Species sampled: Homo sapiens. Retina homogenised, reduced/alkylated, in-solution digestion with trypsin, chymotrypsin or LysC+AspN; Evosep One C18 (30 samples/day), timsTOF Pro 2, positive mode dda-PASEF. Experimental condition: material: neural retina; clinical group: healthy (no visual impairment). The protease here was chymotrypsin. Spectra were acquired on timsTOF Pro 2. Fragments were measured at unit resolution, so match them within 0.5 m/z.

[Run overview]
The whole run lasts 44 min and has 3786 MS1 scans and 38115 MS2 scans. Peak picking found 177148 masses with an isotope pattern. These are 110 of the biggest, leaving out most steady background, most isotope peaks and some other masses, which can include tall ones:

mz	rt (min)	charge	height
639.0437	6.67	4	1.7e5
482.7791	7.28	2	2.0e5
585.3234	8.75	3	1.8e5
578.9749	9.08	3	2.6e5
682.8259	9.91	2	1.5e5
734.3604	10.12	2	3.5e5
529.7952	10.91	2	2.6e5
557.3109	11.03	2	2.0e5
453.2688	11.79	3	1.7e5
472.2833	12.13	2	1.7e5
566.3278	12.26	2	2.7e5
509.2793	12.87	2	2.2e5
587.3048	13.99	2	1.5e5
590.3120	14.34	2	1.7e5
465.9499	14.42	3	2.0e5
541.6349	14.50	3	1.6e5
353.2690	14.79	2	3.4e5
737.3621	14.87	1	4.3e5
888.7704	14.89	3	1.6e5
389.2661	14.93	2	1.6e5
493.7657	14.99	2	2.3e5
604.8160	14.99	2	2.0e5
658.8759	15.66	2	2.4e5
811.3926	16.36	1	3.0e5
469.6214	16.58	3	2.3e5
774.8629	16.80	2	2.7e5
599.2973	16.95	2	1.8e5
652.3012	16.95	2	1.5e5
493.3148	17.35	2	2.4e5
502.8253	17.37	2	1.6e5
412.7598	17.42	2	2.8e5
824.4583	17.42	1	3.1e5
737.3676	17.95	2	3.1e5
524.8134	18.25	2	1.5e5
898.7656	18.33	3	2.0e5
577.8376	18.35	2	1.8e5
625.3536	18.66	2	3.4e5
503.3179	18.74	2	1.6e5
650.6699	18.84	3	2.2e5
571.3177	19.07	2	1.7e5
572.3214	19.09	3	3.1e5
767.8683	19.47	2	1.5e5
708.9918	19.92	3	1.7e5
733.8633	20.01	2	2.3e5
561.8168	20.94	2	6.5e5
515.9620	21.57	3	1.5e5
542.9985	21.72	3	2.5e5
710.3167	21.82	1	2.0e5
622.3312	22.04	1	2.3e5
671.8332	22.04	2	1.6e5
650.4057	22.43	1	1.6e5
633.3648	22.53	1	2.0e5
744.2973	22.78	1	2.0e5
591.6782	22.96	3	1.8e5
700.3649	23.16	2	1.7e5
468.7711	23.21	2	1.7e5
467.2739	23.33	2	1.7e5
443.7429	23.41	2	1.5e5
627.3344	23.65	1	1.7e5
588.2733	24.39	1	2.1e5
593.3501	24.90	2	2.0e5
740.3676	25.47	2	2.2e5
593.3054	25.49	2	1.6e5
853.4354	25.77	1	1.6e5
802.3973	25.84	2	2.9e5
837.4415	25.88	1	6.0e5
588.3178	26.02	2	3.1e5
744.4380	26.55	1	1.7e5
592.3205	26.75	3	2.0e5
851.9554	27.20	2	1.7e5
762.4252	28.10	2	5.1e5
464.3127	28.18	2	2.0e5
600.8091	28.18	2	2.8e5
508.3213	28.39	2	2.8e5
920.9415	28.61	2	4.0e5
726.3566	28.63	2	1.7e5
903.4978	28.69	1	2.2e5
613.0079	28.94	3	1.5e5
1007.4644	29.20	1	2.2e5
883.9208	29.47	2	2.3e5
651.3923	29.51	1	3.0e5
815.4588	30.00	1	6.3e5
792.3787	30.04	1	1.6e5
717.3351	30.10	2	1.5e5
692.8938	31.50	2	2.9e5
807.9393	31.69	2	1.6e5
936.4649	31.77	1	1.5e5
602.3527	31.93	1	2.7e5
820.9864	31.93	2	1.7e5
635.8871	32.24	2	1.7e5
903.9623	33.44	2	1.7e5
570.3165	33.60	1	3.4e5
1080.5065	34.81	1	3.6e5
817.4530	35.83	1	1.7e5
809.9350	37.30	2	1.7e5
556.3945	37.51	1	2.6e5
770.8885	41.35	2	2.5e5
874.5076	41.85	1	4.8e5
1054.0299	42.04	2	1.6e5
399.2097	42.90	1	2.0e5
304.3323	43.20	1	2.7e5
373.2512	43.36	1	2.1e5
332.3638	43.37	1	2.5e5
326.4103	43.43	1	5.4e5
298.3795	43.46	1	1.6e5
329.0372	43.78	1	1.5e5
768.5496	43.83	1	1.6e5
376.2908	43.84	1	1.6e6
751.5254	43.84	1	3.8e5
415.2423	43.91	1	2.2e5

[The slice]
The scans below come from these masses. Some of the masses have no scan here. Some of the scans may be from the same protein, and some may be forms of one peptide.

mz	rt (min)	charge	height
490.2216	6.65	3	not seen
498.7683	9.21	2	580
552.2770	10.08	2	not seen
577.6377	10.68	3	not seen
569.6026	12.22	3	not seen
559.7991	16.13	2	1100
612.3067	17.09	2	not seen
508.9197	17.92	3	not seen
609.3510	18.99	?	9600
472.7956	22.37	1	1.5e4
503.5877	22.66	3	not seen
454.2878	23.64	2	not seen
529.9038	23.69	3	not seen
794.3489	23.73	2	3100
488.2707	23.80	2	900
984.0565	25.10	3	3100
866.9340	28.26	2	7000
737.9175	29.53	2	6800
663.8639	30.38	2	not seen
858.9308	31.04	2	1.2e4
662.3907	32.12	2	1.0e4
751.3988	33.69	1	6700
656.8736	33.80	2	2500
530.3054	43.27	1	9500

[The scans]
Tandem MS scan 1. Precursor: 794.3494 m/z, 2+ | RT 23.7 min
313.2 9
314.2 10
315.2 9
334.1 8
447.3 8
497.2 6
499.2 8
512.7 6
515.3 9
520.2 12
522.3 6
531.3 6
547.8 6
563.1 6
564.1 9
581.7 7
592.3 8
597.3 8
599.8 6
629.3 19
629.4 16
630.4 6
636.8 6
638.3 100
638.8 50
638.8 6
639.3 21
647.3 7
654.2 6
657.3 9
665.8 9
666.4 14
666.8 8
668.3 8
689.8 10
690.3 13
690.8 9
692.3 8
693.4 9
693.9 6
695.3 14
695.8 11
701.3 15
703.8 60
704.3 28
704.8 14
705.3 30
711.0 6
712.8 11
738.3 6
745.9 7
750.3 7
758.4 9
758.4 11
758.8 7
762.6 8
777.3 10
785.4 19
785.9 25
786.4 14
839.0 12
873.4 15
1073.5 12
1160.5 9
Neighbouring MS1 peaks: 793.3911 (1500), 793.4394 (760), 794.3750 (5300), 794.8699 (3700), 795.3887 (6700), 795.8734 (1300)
Peak labels:
313.2 → y2
515.3 → y4
701.3 → y5
314.2 → b3
629.3 → b6
758.4 → b7
1073.5 → b9
1160.5 → b10
638.3 → b11 2+
703.8 → b12 2+
497.2 → y4-H2O
785.4 → precursor-H2O 2+
Top candidate: KGKSEVEEWSDMY
Confidence: 0.99
Source protein: Cell adhesion molecule 1 (CADM1, Q9BY67)

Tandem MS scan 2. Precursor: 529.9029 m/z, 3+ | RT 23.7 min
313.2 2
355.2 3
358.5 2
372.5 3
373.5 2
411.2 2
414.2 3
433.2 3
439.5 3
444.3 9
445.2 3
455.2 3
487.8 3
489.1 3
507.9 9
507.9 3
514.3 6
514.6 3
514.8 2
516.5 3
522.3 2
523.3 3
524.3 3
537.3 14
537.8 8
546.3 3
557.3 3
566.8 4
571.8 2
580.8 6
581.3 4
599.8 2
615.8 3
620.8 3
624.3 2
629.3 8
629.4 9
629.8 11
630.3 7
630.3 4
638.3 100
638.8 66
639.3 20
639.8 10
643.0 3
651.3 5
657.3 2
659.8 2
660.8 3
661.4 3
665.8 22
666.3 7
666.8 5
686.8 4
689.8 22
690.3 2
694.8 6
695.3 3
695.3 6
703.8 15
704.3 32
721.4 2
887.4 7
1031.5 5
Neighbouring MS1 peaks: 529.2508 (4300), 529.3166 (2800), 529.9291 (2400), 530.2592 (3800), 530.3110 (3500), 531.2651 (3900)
The same neutral mass as scan 1, at another charge and at about the same time. Recurring here: that scan's b6, b11 2+, b12 2+ and y2.
Peak labels:
313.2 → y2
629.4 → b6
887.4 → b8
444.3 → b8 2+
537.3 → b9 2+
638.3 → b11 2+
703.8 → b12 2+
Top candidate: KGKSEVEEWSDMY
Confidence: 0.99
Source protein: Cell adhesion molecule 1 (CADM1, Q9BY67)

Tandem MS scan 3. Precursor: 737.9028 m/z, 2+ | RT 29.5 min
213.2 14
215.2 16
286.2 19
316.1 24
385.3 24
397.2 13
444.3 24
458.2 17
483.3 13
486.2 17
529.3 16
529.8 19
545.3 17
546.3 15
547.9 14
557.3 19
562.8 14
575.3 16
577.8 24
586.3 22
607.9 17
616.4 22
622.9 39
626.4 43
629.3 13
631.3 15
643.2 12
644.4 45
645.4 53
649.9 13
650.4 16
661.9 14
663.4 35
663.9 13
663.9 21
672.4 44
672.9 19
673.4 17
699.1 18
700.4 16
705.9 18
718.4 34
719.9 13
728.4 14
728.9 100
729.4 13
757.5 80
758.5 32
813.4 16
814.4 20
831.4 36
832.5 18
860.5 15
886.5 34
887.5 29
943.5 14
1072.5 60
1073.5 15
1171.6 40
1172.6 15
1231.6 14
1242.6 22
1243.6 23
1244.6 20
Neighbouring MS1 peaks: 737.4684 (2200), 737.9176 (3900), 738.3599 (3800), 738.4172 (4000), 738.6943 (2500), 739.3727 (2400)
Peak labels:
718.4 → y7
831.4 → y8
444.3 → b4
545.3 → b5
644.4 → b6
757.5 → b7
886.5 → b8
943.5 → b9
1072.5 → b10
1171.6 → b11
1242.6 → b12
672.4 → b13 2+
215.2 → y2-H2O
286.2 → y3-H2O
385.3 → y4-H2O
700.4 → y7-H2O
813.4 → y8-H2O
213.2 → b2-NH3
626.4 → b6-H2O
616.4 → a6
728.9 → precursor-H2O 2+
758.5 → b7 13C
832.5 → y8 13C
1073.5 → b10 13C
1172.6 → b11 13C
Top candidate: TKDVTVIEGEVATI
Confidence: 0.99
Source protein: Cell adhesion molecule 1 (CADM1, Q9BY67)

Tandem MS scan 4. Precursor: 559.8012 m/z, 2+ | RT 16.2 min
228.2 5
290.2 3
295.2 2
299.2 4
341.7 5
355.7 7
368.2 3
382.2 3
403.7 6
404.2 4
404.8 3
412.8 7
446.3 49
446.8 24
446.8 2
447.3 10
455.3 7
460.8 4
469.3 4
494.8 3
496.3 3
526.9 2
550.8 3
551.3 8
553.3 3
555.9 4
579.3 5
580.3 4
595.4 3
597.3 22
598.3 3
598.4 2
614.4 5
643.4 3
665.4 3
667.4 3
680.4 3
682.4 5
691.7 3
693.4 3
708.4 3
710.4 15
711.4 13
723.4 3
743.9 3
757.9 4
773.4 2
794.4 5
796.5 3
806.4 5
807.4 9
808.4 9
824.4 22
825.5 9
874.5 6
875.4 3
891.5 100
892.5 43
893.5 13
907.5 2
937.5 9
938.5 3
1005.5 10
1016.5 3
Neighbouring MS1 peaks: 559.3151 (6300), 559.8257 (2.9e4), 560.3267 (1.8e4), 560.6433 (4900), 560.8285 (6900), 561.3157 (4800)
Peak labels:
295.2 → y2
680.4 → y5
794.4 → y6
891.5 → y7
446.3 → y7 2+
1005.5 → y8
228.2 → b2
595.4 → b5
723.4 → b6
824.4 → b7
937.5 → b8
874.5 → y7-NH3
806.4 → b7-H2O
807.4 → b7-NH3
796.5 → a7
825.5 → b7 13C
875.4 → y7-NH3 13C
892.5 → y7 13C
938.5 → b8 13C
Top candidate: LNPNRQTIY
Confidence: 0.99
Source protein: Cell adhesion molecule 1 (CADM1, Q9BY67)

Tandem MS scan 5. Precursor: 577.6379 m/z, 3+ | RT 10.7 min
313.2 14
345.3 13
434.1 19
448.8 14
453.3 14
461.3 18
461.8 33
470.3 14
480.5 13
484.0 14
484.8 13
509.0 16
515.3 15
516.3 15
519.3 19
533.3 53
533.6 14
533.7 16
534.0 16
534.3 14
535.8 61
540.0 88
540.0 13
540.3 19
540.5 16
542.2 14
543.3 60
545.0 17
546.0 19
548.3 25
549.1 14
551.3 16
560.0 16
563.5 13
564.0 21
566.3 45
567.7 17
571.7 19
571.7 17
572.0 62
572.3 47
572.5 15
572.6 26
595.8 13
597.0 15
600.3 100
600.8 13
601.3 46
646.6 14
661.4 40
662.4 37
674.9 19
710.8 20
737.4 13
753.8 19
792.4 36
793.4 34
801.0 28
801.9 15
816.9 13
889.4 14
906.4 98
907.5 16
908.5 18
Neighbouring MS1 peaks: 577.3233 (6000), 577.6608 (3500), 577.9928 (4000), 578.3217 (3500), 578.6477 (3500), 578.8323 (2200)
Peak labels:
345.3 → y3
533.3 → y5
661.4 → y6
792.4 → y7
906.4 → y8
566.3 → y10 2+
737.4 → y14 2+
543.3 → b5
600.3 → b6
470.3 → b9 2+
535.8 → b10 2+
515.3 → y5-H2O or a5
572.0 → precursor-H2O 3+
907.5 → y8 13C
Top candidate: RTSPTGPKNMQTSGRL
Confidence: 0.99
Source protein: Microtubule-associated protein RP/EB family member 3 (MAPRE3, Q9UPY8)

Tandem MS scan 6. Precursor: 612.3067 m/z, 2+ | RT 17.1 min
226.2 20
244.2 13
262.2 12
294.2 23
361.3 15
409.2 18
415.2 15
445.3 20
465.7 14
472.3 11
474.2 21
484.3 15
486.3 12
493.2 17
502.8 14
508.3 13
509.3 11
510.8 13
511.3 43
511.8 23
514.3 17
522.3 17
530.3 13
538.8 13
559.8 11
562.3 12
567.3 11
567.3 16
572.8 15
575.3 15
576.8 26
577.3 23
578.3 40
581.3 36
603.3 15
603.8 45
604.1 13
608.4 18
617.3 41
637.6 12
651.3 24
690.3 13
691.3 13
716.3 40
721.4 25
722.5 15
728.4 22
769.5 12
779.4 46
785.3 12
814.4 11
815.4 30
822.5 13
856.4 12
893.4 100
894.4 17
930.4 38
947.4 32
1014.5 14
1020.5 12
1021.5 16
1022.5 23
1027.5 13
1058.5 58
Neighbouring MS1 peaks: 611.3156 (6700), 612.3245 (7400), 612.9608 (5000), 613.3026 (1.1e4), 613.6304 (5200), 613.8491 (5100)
Peak labels:
294.2 → y2
409.2 → y3
508.3 → y4
779.4 → y7
893.4 → y8
1021.5 → y9
511.3 → y9 2+
576.8 → y10 2+
445.3 → b4
617.3 → b6
716.3 → b7
815.4 → b8
930.4 → b9
1058.5 → b10
484.3 → b5-H2O
603.3 → precursor-H2O 2+
894.4 → y8 13C
Top candidate: AMKNGDVVDKF
Confidence: 0.99
Source protein: Thioredoxin, mitochondrial (TXN2, Q99757)

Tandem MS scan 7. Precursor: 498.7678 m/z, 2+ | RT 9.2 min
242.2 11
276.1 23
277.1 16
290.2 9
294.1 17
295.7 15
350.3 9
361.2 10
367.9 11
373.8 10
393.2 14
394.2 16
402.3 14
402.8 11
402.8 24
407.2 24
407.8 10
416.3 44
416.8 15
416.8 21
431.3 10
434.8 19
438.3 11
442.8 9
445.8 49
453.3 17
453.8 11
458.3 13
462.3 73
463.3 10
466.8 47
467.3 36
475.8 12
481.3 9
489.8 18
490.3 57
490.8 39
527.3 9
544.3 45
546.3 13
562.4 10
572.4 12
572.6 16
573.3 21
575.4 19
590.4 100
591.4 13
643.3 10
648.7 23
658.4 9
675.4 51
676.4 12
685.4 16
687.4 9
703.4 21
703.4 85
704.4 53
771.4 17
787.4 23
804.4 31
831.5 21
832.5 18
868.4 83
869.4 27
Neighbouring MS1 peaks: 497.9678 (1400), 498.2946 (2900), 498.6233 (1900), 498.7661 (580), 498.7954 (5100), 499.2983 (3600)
Peak labels:
294.1 → y2
407.2 → y3
544.3 → y4
643.3 → y5
771.4 → y6
868.4 → y7
434.8 → y7 2+
453.3 → b4
590.4 → b5
703.4 → b6
831.5 → b7
416.3 → b7 2+
276.1 → y2-H2O
527.3 → y4-NH3
572.4 → b5-H2O
573.3 → b5-NH3
685.4 → b6-H2O
489.8 → precursor-H2O 2+
591.4 → b5 13C
869.4 → y7 13C
Top candidate: KPQVHIQM(+15.99)
Confidence: 0.99
Source protein: Cell adhesion molecule 1 (CADM1, Q9BY67)

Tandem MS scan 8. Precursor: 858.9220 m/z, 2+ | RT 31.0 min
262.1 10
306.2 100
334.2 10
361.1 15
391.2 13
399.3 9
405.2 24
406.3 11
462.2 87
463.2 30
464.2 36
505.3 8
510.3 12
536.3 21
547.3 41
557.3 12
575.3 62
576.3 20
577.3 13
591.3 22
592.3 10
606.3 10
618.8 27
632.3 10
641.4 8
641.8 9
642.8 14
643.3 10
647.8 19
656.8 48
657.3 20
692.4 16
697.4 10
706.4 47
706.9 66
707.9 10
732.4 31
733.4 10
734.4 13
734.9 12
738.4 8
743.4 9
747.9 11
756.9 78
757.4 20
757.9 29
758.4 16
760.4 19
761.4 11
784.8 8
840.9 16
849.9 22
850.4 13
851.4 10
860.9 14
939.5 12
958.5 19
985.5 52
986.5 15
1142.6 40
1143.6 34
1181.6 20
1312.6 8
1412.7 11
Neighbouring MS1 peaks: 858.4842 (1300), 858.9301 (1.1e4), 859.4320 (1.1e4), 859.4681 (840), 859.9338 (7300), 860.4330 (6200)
Peak labels:
306.2 → y2
405.2 → y3
536.3 → y4
732.4 → y6
1142.6 → y10
262.1 → b2
391.2 → b3
462.2 → b4
575.3 → b5
632.3 → b6
760.4 → b7
985.5 → b9
1181.6 → b11
591.3 → b11 2+
1312.6 → b12
656.8 → b12 2+
706.4 → b13 2+
756.9 → b14 2+
939.5 → y8-H2O
557.3 → b5-H2O
743.4 → b7-NH3
547.3 → a5
849.9 → precursor-H2O 2+
463.2 → b4 13C
576.3 → b5 13C
733.4 → y6 13C
761.4 → b7 13C
986.5 → b9 13C
1143.6 → y10 13C
Top candidate: TC(+57.02)EAIGKPQPVMVTW
Confidence: 0.99
Source protein: Cell adhesion molecule 1 (CADM1, Q9BY67)

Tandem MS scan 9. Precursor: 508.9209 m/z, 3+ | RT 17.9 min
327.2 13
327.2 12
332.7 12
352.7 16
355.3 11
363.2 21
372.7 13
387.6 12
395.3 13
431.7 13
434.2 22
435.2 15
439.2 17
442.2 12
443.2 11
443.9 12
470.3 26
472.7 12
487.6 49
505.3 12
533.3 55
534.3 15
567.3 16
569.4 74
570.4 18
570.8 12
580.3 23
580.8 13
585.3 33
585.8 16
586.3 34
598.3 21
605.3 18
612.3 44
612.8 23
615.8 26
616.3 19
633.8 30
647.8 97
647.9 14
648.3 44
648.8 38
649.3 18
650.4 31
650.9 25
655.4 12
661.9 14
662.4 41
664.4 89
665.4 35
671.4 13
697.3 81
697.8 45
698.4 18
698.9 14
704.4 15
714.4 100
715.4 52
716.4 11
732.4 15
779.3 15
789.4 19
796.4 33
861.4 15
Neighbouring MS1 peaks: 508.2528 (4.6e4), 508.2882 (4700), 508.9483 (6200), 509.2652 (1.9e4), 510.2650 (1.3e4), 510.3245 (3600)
Peak labels:
439.2 → y4
567.3 → y5
664.4 → y6
332.7 → y6 2+
585.8 → y10 2+
355.3 → b3
470.3 → b4
585.3 → b5
714.4 → b6
861.4 → b7
612.3 → b10 2+
647.8 → b11 2+
697.3 → b12 2+
327.2 → a3
665.4 → y6 13C
715.4 → b6 13C
Top candidate: VRVDDEM(+15.99)PQHAVL
Confidence: 0.99
Source protein: Cell adhesion molecule 1 (CADM1, Q9BY67)

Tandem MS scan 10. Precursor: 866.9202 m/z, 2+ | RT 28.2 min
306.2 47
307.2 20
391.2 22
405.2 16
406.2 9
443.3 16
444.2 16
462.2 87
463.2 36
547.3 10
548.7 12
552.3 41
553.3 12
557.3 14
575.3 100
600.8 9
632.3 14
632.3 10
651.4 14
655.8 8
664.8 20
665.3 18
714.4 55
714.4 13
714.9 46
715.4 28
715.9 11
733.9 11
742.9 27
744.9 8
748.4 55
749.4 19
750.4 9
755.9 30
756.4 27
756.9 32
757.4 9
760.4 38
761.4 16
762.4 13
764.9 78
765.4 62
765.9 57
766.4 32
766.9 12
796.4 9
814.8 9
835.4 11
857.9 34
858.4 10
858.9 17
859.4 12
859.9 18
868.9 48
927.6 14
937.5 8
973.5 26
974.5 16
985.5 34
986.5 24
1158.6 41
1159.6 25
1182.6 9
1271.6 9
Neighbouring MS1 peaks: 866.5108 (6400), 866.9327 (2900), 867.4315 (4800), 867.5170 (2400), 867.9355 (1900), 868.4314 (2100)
Relative to scan 8, the neutral mass is about 16.00 Da heavier. Shared peaks include scan 8's b3, b4, b5, b6, b7, b9, y2 and y3. Shifted by that mass, divided by the ion's charge: scan 8's b12 2+ to 664.8, b13 2+ to 714.4, b14 2+ to 764.9, y4 to 552.3, y6 to 748.4.
Peak labels:
306.2 → y2
405.2 → y3
552.3 → y4
651.4 → y5
748.4 → y6
973.5 → y8
1158.6 → y10
1271.6 → y11
391.2 → b3
462.2 → b4
575.3 → b5
632.3 → b6
760.4 → b7
985.5 → b9
664.8 → b12 2+
714.4 → b13 2+
764.9 → b14 2+
859.4 → y7-NH3
557.3 → b5-H2O
547.3 → a5
857.9 → precursor-H2O 2+
463.2 → b4 13C
553.3 → y4 13C
749.4 → y6 13C
761.4 → b7 13C
974.5 → y8 13C
986.5 → b9 13C
1159.6 → y10 13C
Top candidate: TC(+57.02)EAIGKPQPVM(+15.99)VTW
Confidence: 0.99
Source protein: Cell adhesion molecule 1 (CADM1, Q9BY67)

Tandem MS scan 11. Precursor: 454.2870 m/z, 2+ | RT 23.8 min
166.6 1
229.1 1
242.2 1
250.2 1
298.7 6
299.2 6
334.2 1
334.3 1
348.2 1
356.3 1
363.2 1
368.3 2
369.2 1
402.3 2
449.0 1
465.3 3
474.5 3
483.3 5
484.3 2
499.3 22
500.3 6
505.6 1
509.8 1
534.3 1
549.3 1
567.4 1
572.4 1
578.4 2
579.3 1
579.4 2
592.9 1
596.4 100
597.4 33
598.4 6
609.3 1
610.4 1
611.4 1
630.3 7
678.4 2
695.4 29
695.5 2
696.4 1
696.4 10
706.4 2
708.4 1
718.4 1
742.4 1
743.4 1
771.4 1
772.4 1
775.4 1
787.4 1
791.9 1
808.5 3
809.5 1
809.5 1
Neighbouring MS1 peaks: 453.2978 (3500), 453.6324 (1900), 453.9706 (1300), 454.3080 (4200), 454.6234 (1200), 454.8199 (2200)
Peak labels:
499.3 → y4
596.4 → y5
298.7 → y5 2+
695.4 → y6
808.5 → y7
578.4 → y5-H2O
579.4 → y5-NH3
678.4 → y6-NH3
500.3 → y4 13C
597.4 → y5 13C
809.5 → y7 13C
Top candidate: VLVPPRNL
Confidence: 0.99
Source protein: Cell adhesion molecule 1 (CADM1, Q9BY67)

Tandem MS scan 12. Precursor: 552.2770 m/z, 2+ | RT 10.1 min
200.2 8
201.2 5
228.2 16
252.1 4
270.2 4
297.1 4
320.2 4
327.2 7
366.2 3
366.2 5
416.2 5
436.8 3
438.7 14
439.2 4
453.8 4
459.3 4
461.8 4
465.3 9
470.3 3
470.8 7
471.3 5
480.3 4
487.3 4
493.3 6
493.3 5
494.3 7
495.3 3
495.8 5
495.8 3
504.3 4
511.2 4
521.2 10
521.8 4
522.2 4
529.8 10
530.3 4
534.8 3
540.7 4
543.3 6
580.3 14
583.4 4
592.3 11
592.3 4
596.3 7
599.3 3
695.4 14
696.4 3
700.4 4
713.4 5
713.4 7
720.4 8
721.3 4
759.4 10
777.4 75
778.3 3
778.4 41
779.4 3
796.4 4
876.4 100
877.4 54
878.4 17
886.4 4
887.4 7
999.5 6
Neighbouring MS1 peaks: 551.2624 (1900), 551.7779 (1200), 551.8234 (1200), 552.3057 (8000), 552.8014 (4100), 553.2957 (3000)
Peak labels:
297.1 → y2
521.2 → y4
592.3 → y5
777.4 → y7
876.4 → y8
438.7 → y8 2+
228.2 → b2
327.2 → b3
583.4 → b6
759.4 → y7-H2O
494.3 → b5-H2O
200.2 → a2
720.4 → b7 or y6
778.3 → y7 13C
877.4 → y8 13C
Top candidate: NIVGKAHSDY
Confidence: 0.99
Source protein: Cell adhesion molecule 1 (CADM1, Q9BY67)

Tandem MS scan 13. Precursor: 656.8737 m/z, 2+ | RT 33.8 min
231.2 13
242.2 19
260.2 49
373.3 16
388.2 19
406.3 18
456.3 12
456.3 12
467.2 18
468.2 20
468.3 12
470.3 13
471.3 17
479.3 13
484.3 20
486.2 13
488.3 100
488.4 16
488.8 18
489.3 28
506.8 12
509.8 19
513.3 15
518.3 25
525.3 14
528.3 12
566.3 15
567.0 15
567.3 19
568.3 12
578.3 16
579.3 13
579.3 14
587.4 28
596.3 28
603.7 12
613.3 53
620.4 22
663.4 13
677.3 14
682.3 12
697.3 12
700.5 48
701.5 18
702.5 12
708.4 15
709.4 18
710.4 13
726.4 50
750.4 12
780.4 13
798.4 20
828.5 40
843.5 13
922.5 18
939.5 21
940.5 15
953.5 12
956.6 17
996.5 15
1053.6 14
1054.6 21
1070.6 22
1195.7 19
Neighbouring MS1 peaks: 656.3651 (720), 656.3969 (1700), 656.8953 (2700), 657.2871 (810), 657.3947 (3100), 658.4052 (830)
Peak labels:
260.2 → y2
373.3 → y3
488.3 → y4
587.4 → y5
700.5 → y6
828.5 → y7
956.6 → y8
1070.6 → y9
613.3 → b5
726.4 → b6
1053.6 → b9
242.2 → y2-H2O
471.3 → y4-NH3
939.5 → y8-NH3
467.2 → b4-H2O
468.2 → b4-NH3
596.3 → b5-NH3
708.4 → b6-H2O
709.4 → b6-NH3
922.5 → b8-H2O
701.5 → y6 13C
Top candidate: ELNQQLVDLKL
Confidence: 0.99
Source protein: Microtubule-associated protein RP/EB family member 3 (MAPRE3, Q9UPY8)

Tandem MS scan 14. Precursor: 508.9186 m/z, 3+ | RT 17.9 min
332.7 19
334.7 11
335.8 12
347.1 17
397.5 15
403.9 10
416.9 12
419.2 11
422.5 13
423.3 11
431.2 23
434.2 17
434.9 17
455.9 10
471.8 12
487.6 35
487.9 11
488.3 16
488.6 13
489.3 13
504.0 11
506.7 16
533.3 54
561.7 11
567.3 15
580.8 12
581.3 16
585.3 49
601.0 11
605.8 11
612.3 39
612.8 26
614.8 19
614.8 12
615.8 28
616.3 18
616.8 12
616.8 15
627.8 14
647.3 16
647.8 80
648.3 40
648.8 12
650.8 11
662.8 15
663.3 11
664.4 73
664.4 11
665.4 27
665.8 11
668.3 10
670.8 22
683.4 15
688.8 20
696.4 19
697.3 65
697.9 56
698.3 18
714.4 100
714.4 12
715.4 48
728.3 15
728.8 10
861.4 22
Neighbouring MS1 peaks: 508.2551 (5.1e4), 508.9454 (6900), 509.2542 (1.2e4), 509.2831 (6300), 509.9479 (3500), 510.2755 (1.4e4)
Same precursor as scan 9 and at about the same time. Shared peaks include that scan's b6, b7, b10 2+, b11 2+, b12 2+, y5, y6 and y6 2+.
Peak labels:
567.3 → y5
664.4 → y6
332.7 → y6 2+
585.3 → b5
714.4 → b6
861.4 → b7
431.2 → b7 2+
612.3 → b10 2+
647.8 → b11 2+
697.3 → b12 2+
Top candidate: VRVDDEM(+15.99)PQHAVL
Confidence: 0.99
Source protein: Cell adhesion molecule 1 (CADM1, Q9BY67)

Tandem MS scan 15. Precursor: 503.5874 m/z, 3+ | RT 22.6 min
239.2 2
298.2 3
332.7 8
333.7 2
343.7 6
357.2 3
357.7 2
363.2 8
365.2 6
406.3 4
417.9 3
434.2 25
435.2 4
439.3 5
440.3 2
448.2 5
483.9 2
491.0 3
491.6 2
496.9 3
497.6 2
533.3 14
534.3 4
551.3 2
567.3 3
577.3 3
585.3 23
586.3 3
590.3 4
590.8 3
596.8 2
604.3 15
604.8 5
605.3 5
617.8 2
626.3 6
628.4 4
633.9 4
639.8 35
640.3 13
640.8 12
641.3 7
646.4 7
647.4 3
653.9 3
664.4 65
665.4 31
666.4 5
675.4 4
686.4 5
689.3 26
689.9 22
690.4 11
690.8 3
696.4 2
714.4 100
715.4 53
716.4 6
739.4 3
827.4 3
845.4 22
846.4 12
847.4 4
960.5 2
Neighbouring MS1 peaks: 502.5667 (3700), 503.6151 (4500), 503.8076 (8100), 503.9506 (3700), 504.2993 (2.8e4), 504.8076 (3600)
Compared with scan 14, the neutral mass is about 15.99 Da lighter. Recurring here: scan 14's b5, b6, y6 and y6 2+. Moved by the same mass, divided by the ion's charge: that scan's b7 to 845.4, b10 2+ to 604.3, b11 2+ to 639.8, b12 2+ to 689.3.
Peak labels:
439.3 → y4
664.4 → y6
332.7 → y6 2+
585.3 → b5
714.4 → b6
357.7 → b6 2+
845.4 → b7
604.3 → b10 2+
639.8 → b11 2+
689.3 → b12 2+
239.2 → b2-NH3
827.4 → b7-H2O
586.3 → b5 13C
665.4 → y6 13C
715.4 → b6 13C
846.4 → b7 13C
Top candidate: VRVDDEMPQHAVL
Confidence: 0.99
Source protein: Cell adhesion molecule 1 (CADM1, Q9BY67)

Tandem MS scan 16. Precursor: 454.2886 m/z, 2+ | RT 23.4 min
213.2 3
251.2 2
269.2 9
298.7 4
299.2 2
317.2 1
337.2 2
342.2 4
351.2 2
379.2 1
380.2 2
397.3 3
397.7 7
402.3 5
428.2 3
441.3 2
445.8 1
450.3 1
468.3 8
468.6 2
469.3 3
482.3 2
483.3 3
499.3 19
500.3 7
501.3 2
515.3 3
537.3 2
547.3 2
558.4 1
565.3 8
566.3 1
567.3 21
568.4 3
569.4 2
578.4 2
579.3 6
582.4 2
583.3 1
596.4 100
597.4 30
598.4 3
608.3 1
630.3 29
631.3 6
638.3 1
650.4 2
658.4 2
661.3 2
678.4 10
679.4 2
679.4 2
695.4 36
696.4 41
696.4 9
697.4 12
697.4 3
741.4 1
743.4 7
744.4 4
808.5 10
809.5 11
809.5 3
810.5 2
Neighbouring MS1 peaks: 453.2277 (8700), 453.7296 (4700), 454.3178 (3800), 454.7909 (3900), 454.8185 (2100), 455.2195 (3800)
The same precursor as scan 11 and at about the same time. The peaks in common include that scan's y4, y5, y5 2+, y6 and y7.
Peak labels:
402.3 → y3
499.3 → y4
596.4 → y5
298.7 → y5 2+
695.4 → y6
808.5 → y7
213.2 → b2
578.4 → y5-H2O
579.3 → y5-NH3
678.4 → y6-NH3
500.3 → y4 13C
597.4 → y5 13C
679.4 → y6-NH3 13C
Top candidate: VLVPPRNL
Confidence: 0.99
Source protein: Cell adhesion molecule 1 (CADM1, Q9BY67)

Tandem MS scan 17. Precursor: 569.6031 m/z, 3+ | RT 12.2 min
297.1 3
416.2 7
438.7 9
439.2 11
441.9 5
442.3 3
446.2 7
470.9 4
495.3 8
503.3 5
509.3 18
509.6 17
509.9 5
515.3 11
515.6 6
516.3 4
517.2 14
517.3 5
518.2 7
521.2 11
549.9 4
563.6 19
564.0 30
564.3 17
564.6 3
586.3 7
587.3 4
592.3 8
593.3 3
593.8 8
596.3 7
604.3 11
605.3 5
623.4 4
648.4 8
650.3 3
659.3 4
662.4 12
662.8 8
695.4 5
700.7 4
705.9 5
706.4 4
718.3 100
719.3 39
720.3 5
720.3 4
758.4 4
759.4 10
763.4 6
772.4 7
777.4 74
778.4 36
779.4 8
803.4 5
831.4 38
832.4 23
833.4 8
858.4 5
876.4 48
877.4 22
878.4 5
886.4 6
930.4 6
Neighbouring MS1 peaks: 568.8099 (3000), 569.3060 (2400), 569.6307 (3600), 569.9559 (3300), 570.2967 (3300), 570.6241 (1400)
Against scan 12, the neutral mass is about 603.25 Da heavier. Shared peaks include that scan's y2, y4, y5, y7, y8 and y8 2+. Moved by the same mass: scan 12's b2 to 831.4 (b7 here), b3 to 930.4 (b8 here).
Peak labels:
297.1 → y2
521.2 → y4
592.3 → y5
777.4 → y7
876.4 → y8
438.7 → y8 2+
495.3 → y9 2+
446.2 → b3
517.2 → b4
604.3 → b5
718.3 → b6
831.4 → b7
416.2 → b7 2+
930.4 → b8
593.8 → b11 2+
662.4 → b12 2+
705.9 → b13 2+
763.4 → b14 2+
509.3 → b14 3+
759.4 → y7-H2O
586.3 → b5-H2O
564.0 → precursor-H2O 3+
593.3 → y5 13C
605.3 → b5 13C
719.3 → b6 13C
778.4 → y7 13C
832.4 → b7 13C
877.4 → y8 13C
Top candidate: RC(+57.02)EASNIVGKAHSDY
Confidence: 0.99
Source protein: Cell adhesion molecule 1 (CADM1, Q9BY67)

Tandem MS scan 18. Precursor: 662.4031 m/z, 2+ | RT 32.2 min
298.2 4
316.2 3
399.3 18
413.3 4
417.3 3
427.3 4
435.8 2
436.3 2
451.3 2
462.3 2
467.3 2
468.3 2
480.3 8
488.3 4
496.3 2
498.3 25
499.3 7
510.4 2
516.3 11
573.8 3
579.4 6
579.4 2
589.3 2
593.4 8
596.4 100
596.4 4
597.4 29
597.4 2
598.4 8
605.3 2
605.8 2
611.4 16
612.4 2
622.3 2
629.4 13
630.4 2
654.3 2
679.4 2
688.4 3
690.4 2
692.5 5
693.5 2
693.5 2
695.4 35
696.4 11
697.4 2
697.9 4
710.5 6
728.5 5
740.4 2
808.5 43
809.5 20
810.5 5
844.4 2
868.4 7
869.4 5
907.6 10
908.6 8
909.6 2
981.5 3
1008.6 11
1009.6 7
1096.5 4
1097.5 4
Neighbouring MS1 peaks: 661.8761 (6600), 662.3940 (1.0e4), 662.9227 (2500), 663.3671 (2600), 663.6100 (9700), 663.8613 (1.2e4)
Against scan 16, this peptide measures about 416.23 Da heavier. Shared peaks include that scan's y5, y6 and y7. Shifted by that mass: that scan's b2 to 629.4 (b6 here).
Peak labels:
596.4 → y5
695.4 → y6
808.5 → y7
907.6 → y8
1008.6 → y9
316.2 → b3
417.3 → b4
516.3 → b5
629.4 → b6
728.5 → b7
579.4 → y5-NH3
298.2 → b3-H2O
399.3 → b4-H2O
498.3 → b5-H2O
611.4 → b6-H2O
710.5 → b7-H2O
488.3 → a5
612.4 → b6-H2O 13C
630.4 → b6 13C
696.4 → y6 13C
809.5 → y7 13C
1009.6 → y9 13C
Top candidate: TTITVLVPPRNL
Confidence: 0.99
Source protein: Cell adhesion molecule 1 (CADM1, Q9BY67)

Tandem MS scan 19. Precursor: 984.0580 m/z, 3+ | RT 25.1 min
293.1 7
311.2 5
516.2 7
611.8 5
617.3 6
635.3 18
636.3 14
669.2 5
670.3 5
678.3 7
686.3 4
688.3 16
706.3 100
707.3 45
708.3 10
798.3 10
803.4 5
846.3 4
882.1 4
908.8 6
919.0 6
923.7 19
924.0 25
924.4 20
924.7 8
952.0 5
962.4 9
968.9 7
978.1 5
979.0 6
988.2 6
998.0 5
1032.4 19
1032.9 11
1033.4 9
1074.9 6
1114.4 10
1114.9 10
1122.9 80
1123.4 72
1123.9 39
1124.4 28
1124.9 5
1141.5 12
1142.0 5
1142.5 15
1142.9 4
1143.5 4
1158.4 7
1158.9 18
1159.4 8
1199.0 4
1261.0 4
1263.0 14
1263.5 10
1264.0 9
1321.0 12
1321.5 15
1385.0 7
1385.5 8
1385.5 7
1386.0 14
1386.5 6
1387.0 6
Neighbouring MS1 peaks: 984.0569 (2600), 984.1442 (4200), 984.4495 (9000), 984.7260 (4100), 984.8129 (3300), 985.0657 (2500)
Peak labels:
311.2 → y2
669.2 → y5
798.3 → y6
846.3 → y13 2+
1122.9 → y18 2+
1158.9 → y19 2+
635.3 → b6
706.3 → b7
803.4 → b8
1141.5 → b20 2+
1199.0 → b21 2+
1263.0 → b22 2+
1321.0 → b23 2+
1385.0 → b24 2+
293.1 → y2-H2O
617.3 → b6-H2O
688.3 → b7-H2O
678.3 → a7
1114.4 → y18-NH3 2+ or y18-H2O 2+
707.3 → b7 13C
Top candidate: ATEEGFAPPEDDEIEEHQQEDQDEY
Confidence: 0.99
Source protein: Microtubule-associated protein RP/EB family member 3 (MAPRE3, Q9UPY8)

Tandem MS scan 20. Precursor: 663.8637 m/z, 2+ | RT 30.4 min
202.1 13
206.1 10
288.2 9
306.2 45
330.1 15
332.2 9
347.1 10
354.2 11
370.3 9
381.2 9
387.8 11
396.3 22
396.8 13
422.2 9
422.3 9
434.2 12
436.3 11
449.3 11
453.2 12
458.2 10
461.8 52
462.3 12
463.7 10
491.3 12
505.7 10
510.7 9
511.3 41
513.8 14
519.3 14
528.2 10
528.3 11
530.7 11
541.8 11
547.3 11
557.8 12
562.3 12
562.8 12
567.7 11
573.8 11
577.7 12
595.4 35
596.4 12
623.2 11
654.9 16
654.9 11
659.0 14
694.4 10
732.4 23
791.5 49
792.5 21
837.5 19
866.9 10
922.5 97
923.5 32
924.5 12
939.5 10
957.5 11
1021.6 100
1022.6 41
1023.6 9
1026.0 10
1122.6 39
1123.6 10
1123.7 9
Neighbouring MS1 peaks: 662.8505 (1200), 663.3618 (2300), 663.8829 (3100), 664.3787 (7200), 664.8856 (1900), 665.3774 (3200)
Against scan 8, this peptide measures about 390.12 Da lighter. The peaks in common include that scan's y2 and y6. Moved by the same mass, divided by the ion's charge: scan 8's b7 to 370.3 (b4 here), b9 to 595.4 (b6 here), b11 to 791.5 (b8 here), b12 to 922.5 (b9 here), b12 2+ to 461.8 (b9 2+ here).
Peak labels:
306.2 → y2
732.4 → y6
957.5 → y8
370.3 → b4
595.4 → b6
791.5 → b8
922.5 → b9
461.8 → b9 2+
1021.6 → b10
511.3 → b10 2+
1122.6 → b11
288.2 → y2-H2O
939.5 → y8-H2O
449.3 → b5-H2O
654.9 → precursor-H2O 2+
596.4 → b6 13C
792.5 → b8 13C
923.5 → b9 13C
1022.6 → b10 13C
1123.6 → b11 13C
Top candidate: AIGKPQPVMVTW
Confidence: 0.99
Source protein: Cell adhesion molecule 1 (CADM1, Q9BY67)

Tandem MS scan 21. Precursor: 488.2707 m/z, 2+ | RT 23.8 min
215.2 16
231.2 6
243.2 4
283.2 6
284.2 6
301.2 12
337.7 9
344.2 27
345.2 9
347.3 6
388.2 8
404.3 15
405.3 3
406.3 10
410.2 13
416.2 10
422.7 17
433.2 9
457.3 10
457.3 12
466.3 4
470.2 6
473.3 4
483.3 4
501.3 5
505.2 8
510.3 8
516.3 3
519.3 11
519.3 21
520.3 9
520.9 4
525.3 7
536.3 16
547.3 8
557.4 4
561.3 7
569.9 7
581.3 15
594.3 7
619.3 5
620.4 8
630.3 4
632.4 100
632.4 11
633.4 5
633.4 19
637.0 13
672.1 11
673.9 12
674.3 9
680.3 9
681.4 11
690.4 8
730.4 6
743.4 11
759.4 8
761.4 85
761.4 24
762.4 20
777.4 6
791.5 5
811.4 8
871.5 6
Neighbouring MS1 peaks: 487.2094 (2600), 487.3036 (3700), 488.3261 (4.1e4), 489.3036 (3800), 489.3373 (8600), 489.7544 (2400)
Peak labels:
406.3 → y4
519.3 → y5
632.4 → y6
231.2 → b2
344.2 → b3
457.3 → b4
730.4 → b6
388.2 → y4-H2O
501.3 → y5-H2O
759.4 → a7
520.3 → y5 13C
Top candidate: VMLIIC(+57.02)GGL
Confidence: 0.85

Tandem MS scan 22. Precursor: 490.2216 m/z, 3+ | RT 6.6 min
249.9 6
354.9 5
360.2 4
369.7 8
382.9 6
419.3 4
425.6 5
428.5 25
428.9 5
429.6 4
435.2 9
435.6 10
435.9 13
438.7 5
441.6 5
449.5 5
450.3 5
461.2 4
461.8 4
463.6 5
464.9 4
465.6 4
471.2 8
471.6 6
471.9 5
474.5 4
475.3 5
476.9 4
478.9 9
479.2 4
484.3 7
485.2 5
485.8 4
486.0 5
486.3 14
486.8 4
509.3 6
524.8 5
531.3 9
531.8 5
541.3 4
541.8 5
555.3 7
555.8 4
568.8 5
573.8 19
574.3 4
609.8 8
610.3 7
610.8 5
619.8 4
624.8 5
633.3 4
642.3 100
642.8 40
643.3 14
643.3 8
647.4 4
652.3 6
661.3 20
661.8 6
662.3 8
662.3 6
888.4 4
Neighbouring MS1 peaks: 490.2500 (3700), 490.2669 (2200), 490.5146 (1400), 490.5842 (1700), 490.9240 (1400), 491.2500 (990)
Peak labels: none
Top candidate: no peptide assigned

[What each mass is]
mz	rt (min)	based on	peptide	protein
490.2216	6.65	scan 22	unknown	-
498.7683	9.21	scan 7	KPQVHIQM(+15.99)	CADM1
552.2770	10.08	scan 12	NIVGKAHSDY	CADM1
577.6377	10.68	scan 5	RTSPTGPKNMQTSGRL	MAPRE3
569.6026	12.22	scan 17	RC(+57.02)EASNIVGKAHSDY	CADM1
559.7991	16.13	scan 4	LNPNRQTIY	CADM1
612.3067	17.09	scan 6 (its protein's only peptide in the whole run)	AMKNGDVVDKF	TXN2 (rests on one peptide)
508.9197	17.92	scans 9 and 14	VRVDDEM(+15.99)PQHAVL	CADM1
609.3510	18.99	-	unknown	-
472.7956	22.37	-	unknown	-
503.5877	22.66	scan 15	VRVDDEMPQHAVL	CADM1
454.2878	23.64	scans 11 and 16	VLVPPRNL	CADM1
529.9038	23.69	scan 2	KGKSEVEEWSDMY	CADM1
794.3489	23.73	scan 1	KGKSEVEEWSDMY	CADM1
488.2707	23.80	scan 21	VMLIIC(+57.02)GGL	-
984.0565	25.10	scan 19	ATEEGFAPPEDDEIEEHQQEDQDEY	MAPRE3
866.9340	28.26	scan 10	TC(+57.02)EAIGKPQPVM(+15.99)VTW	CADM1
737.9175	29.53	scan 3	TKDVTVIEGEVATI	CADM1
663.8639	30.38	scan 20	AIGKPQPVMVTW	CADM1
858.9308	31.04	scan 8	TC(+57.02)EAIGKPQPVMVTW	CADM1
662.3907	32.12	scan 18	TTITVLVPPRNL	CADM1
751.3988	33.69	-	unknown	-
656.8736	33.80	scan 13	ELNQQLVDLKL	MAPRE3
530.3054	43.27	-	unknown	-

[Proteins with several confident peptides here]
- Scans 1, 2, 3, 4, 7, 8, 9, 10, 11, 12, 14, 15, 16, 17, 18 and 20: 11 peptides of Cell adhesion molecule 1 (CADM1, Q9BY67). These scans cover residues 49-62, 77-85, 136-147, 187-199, 242-249, 266-293 and 312-326 of its 442 residues.
- Scans 5, 13 and 19: 3 peptides of Microtubule-associated protein RP/EB family member 3 (MAPRE3, Q9UPY8). These scans cover residues 160-175, 204-214 and 257-281 of its 281 residues.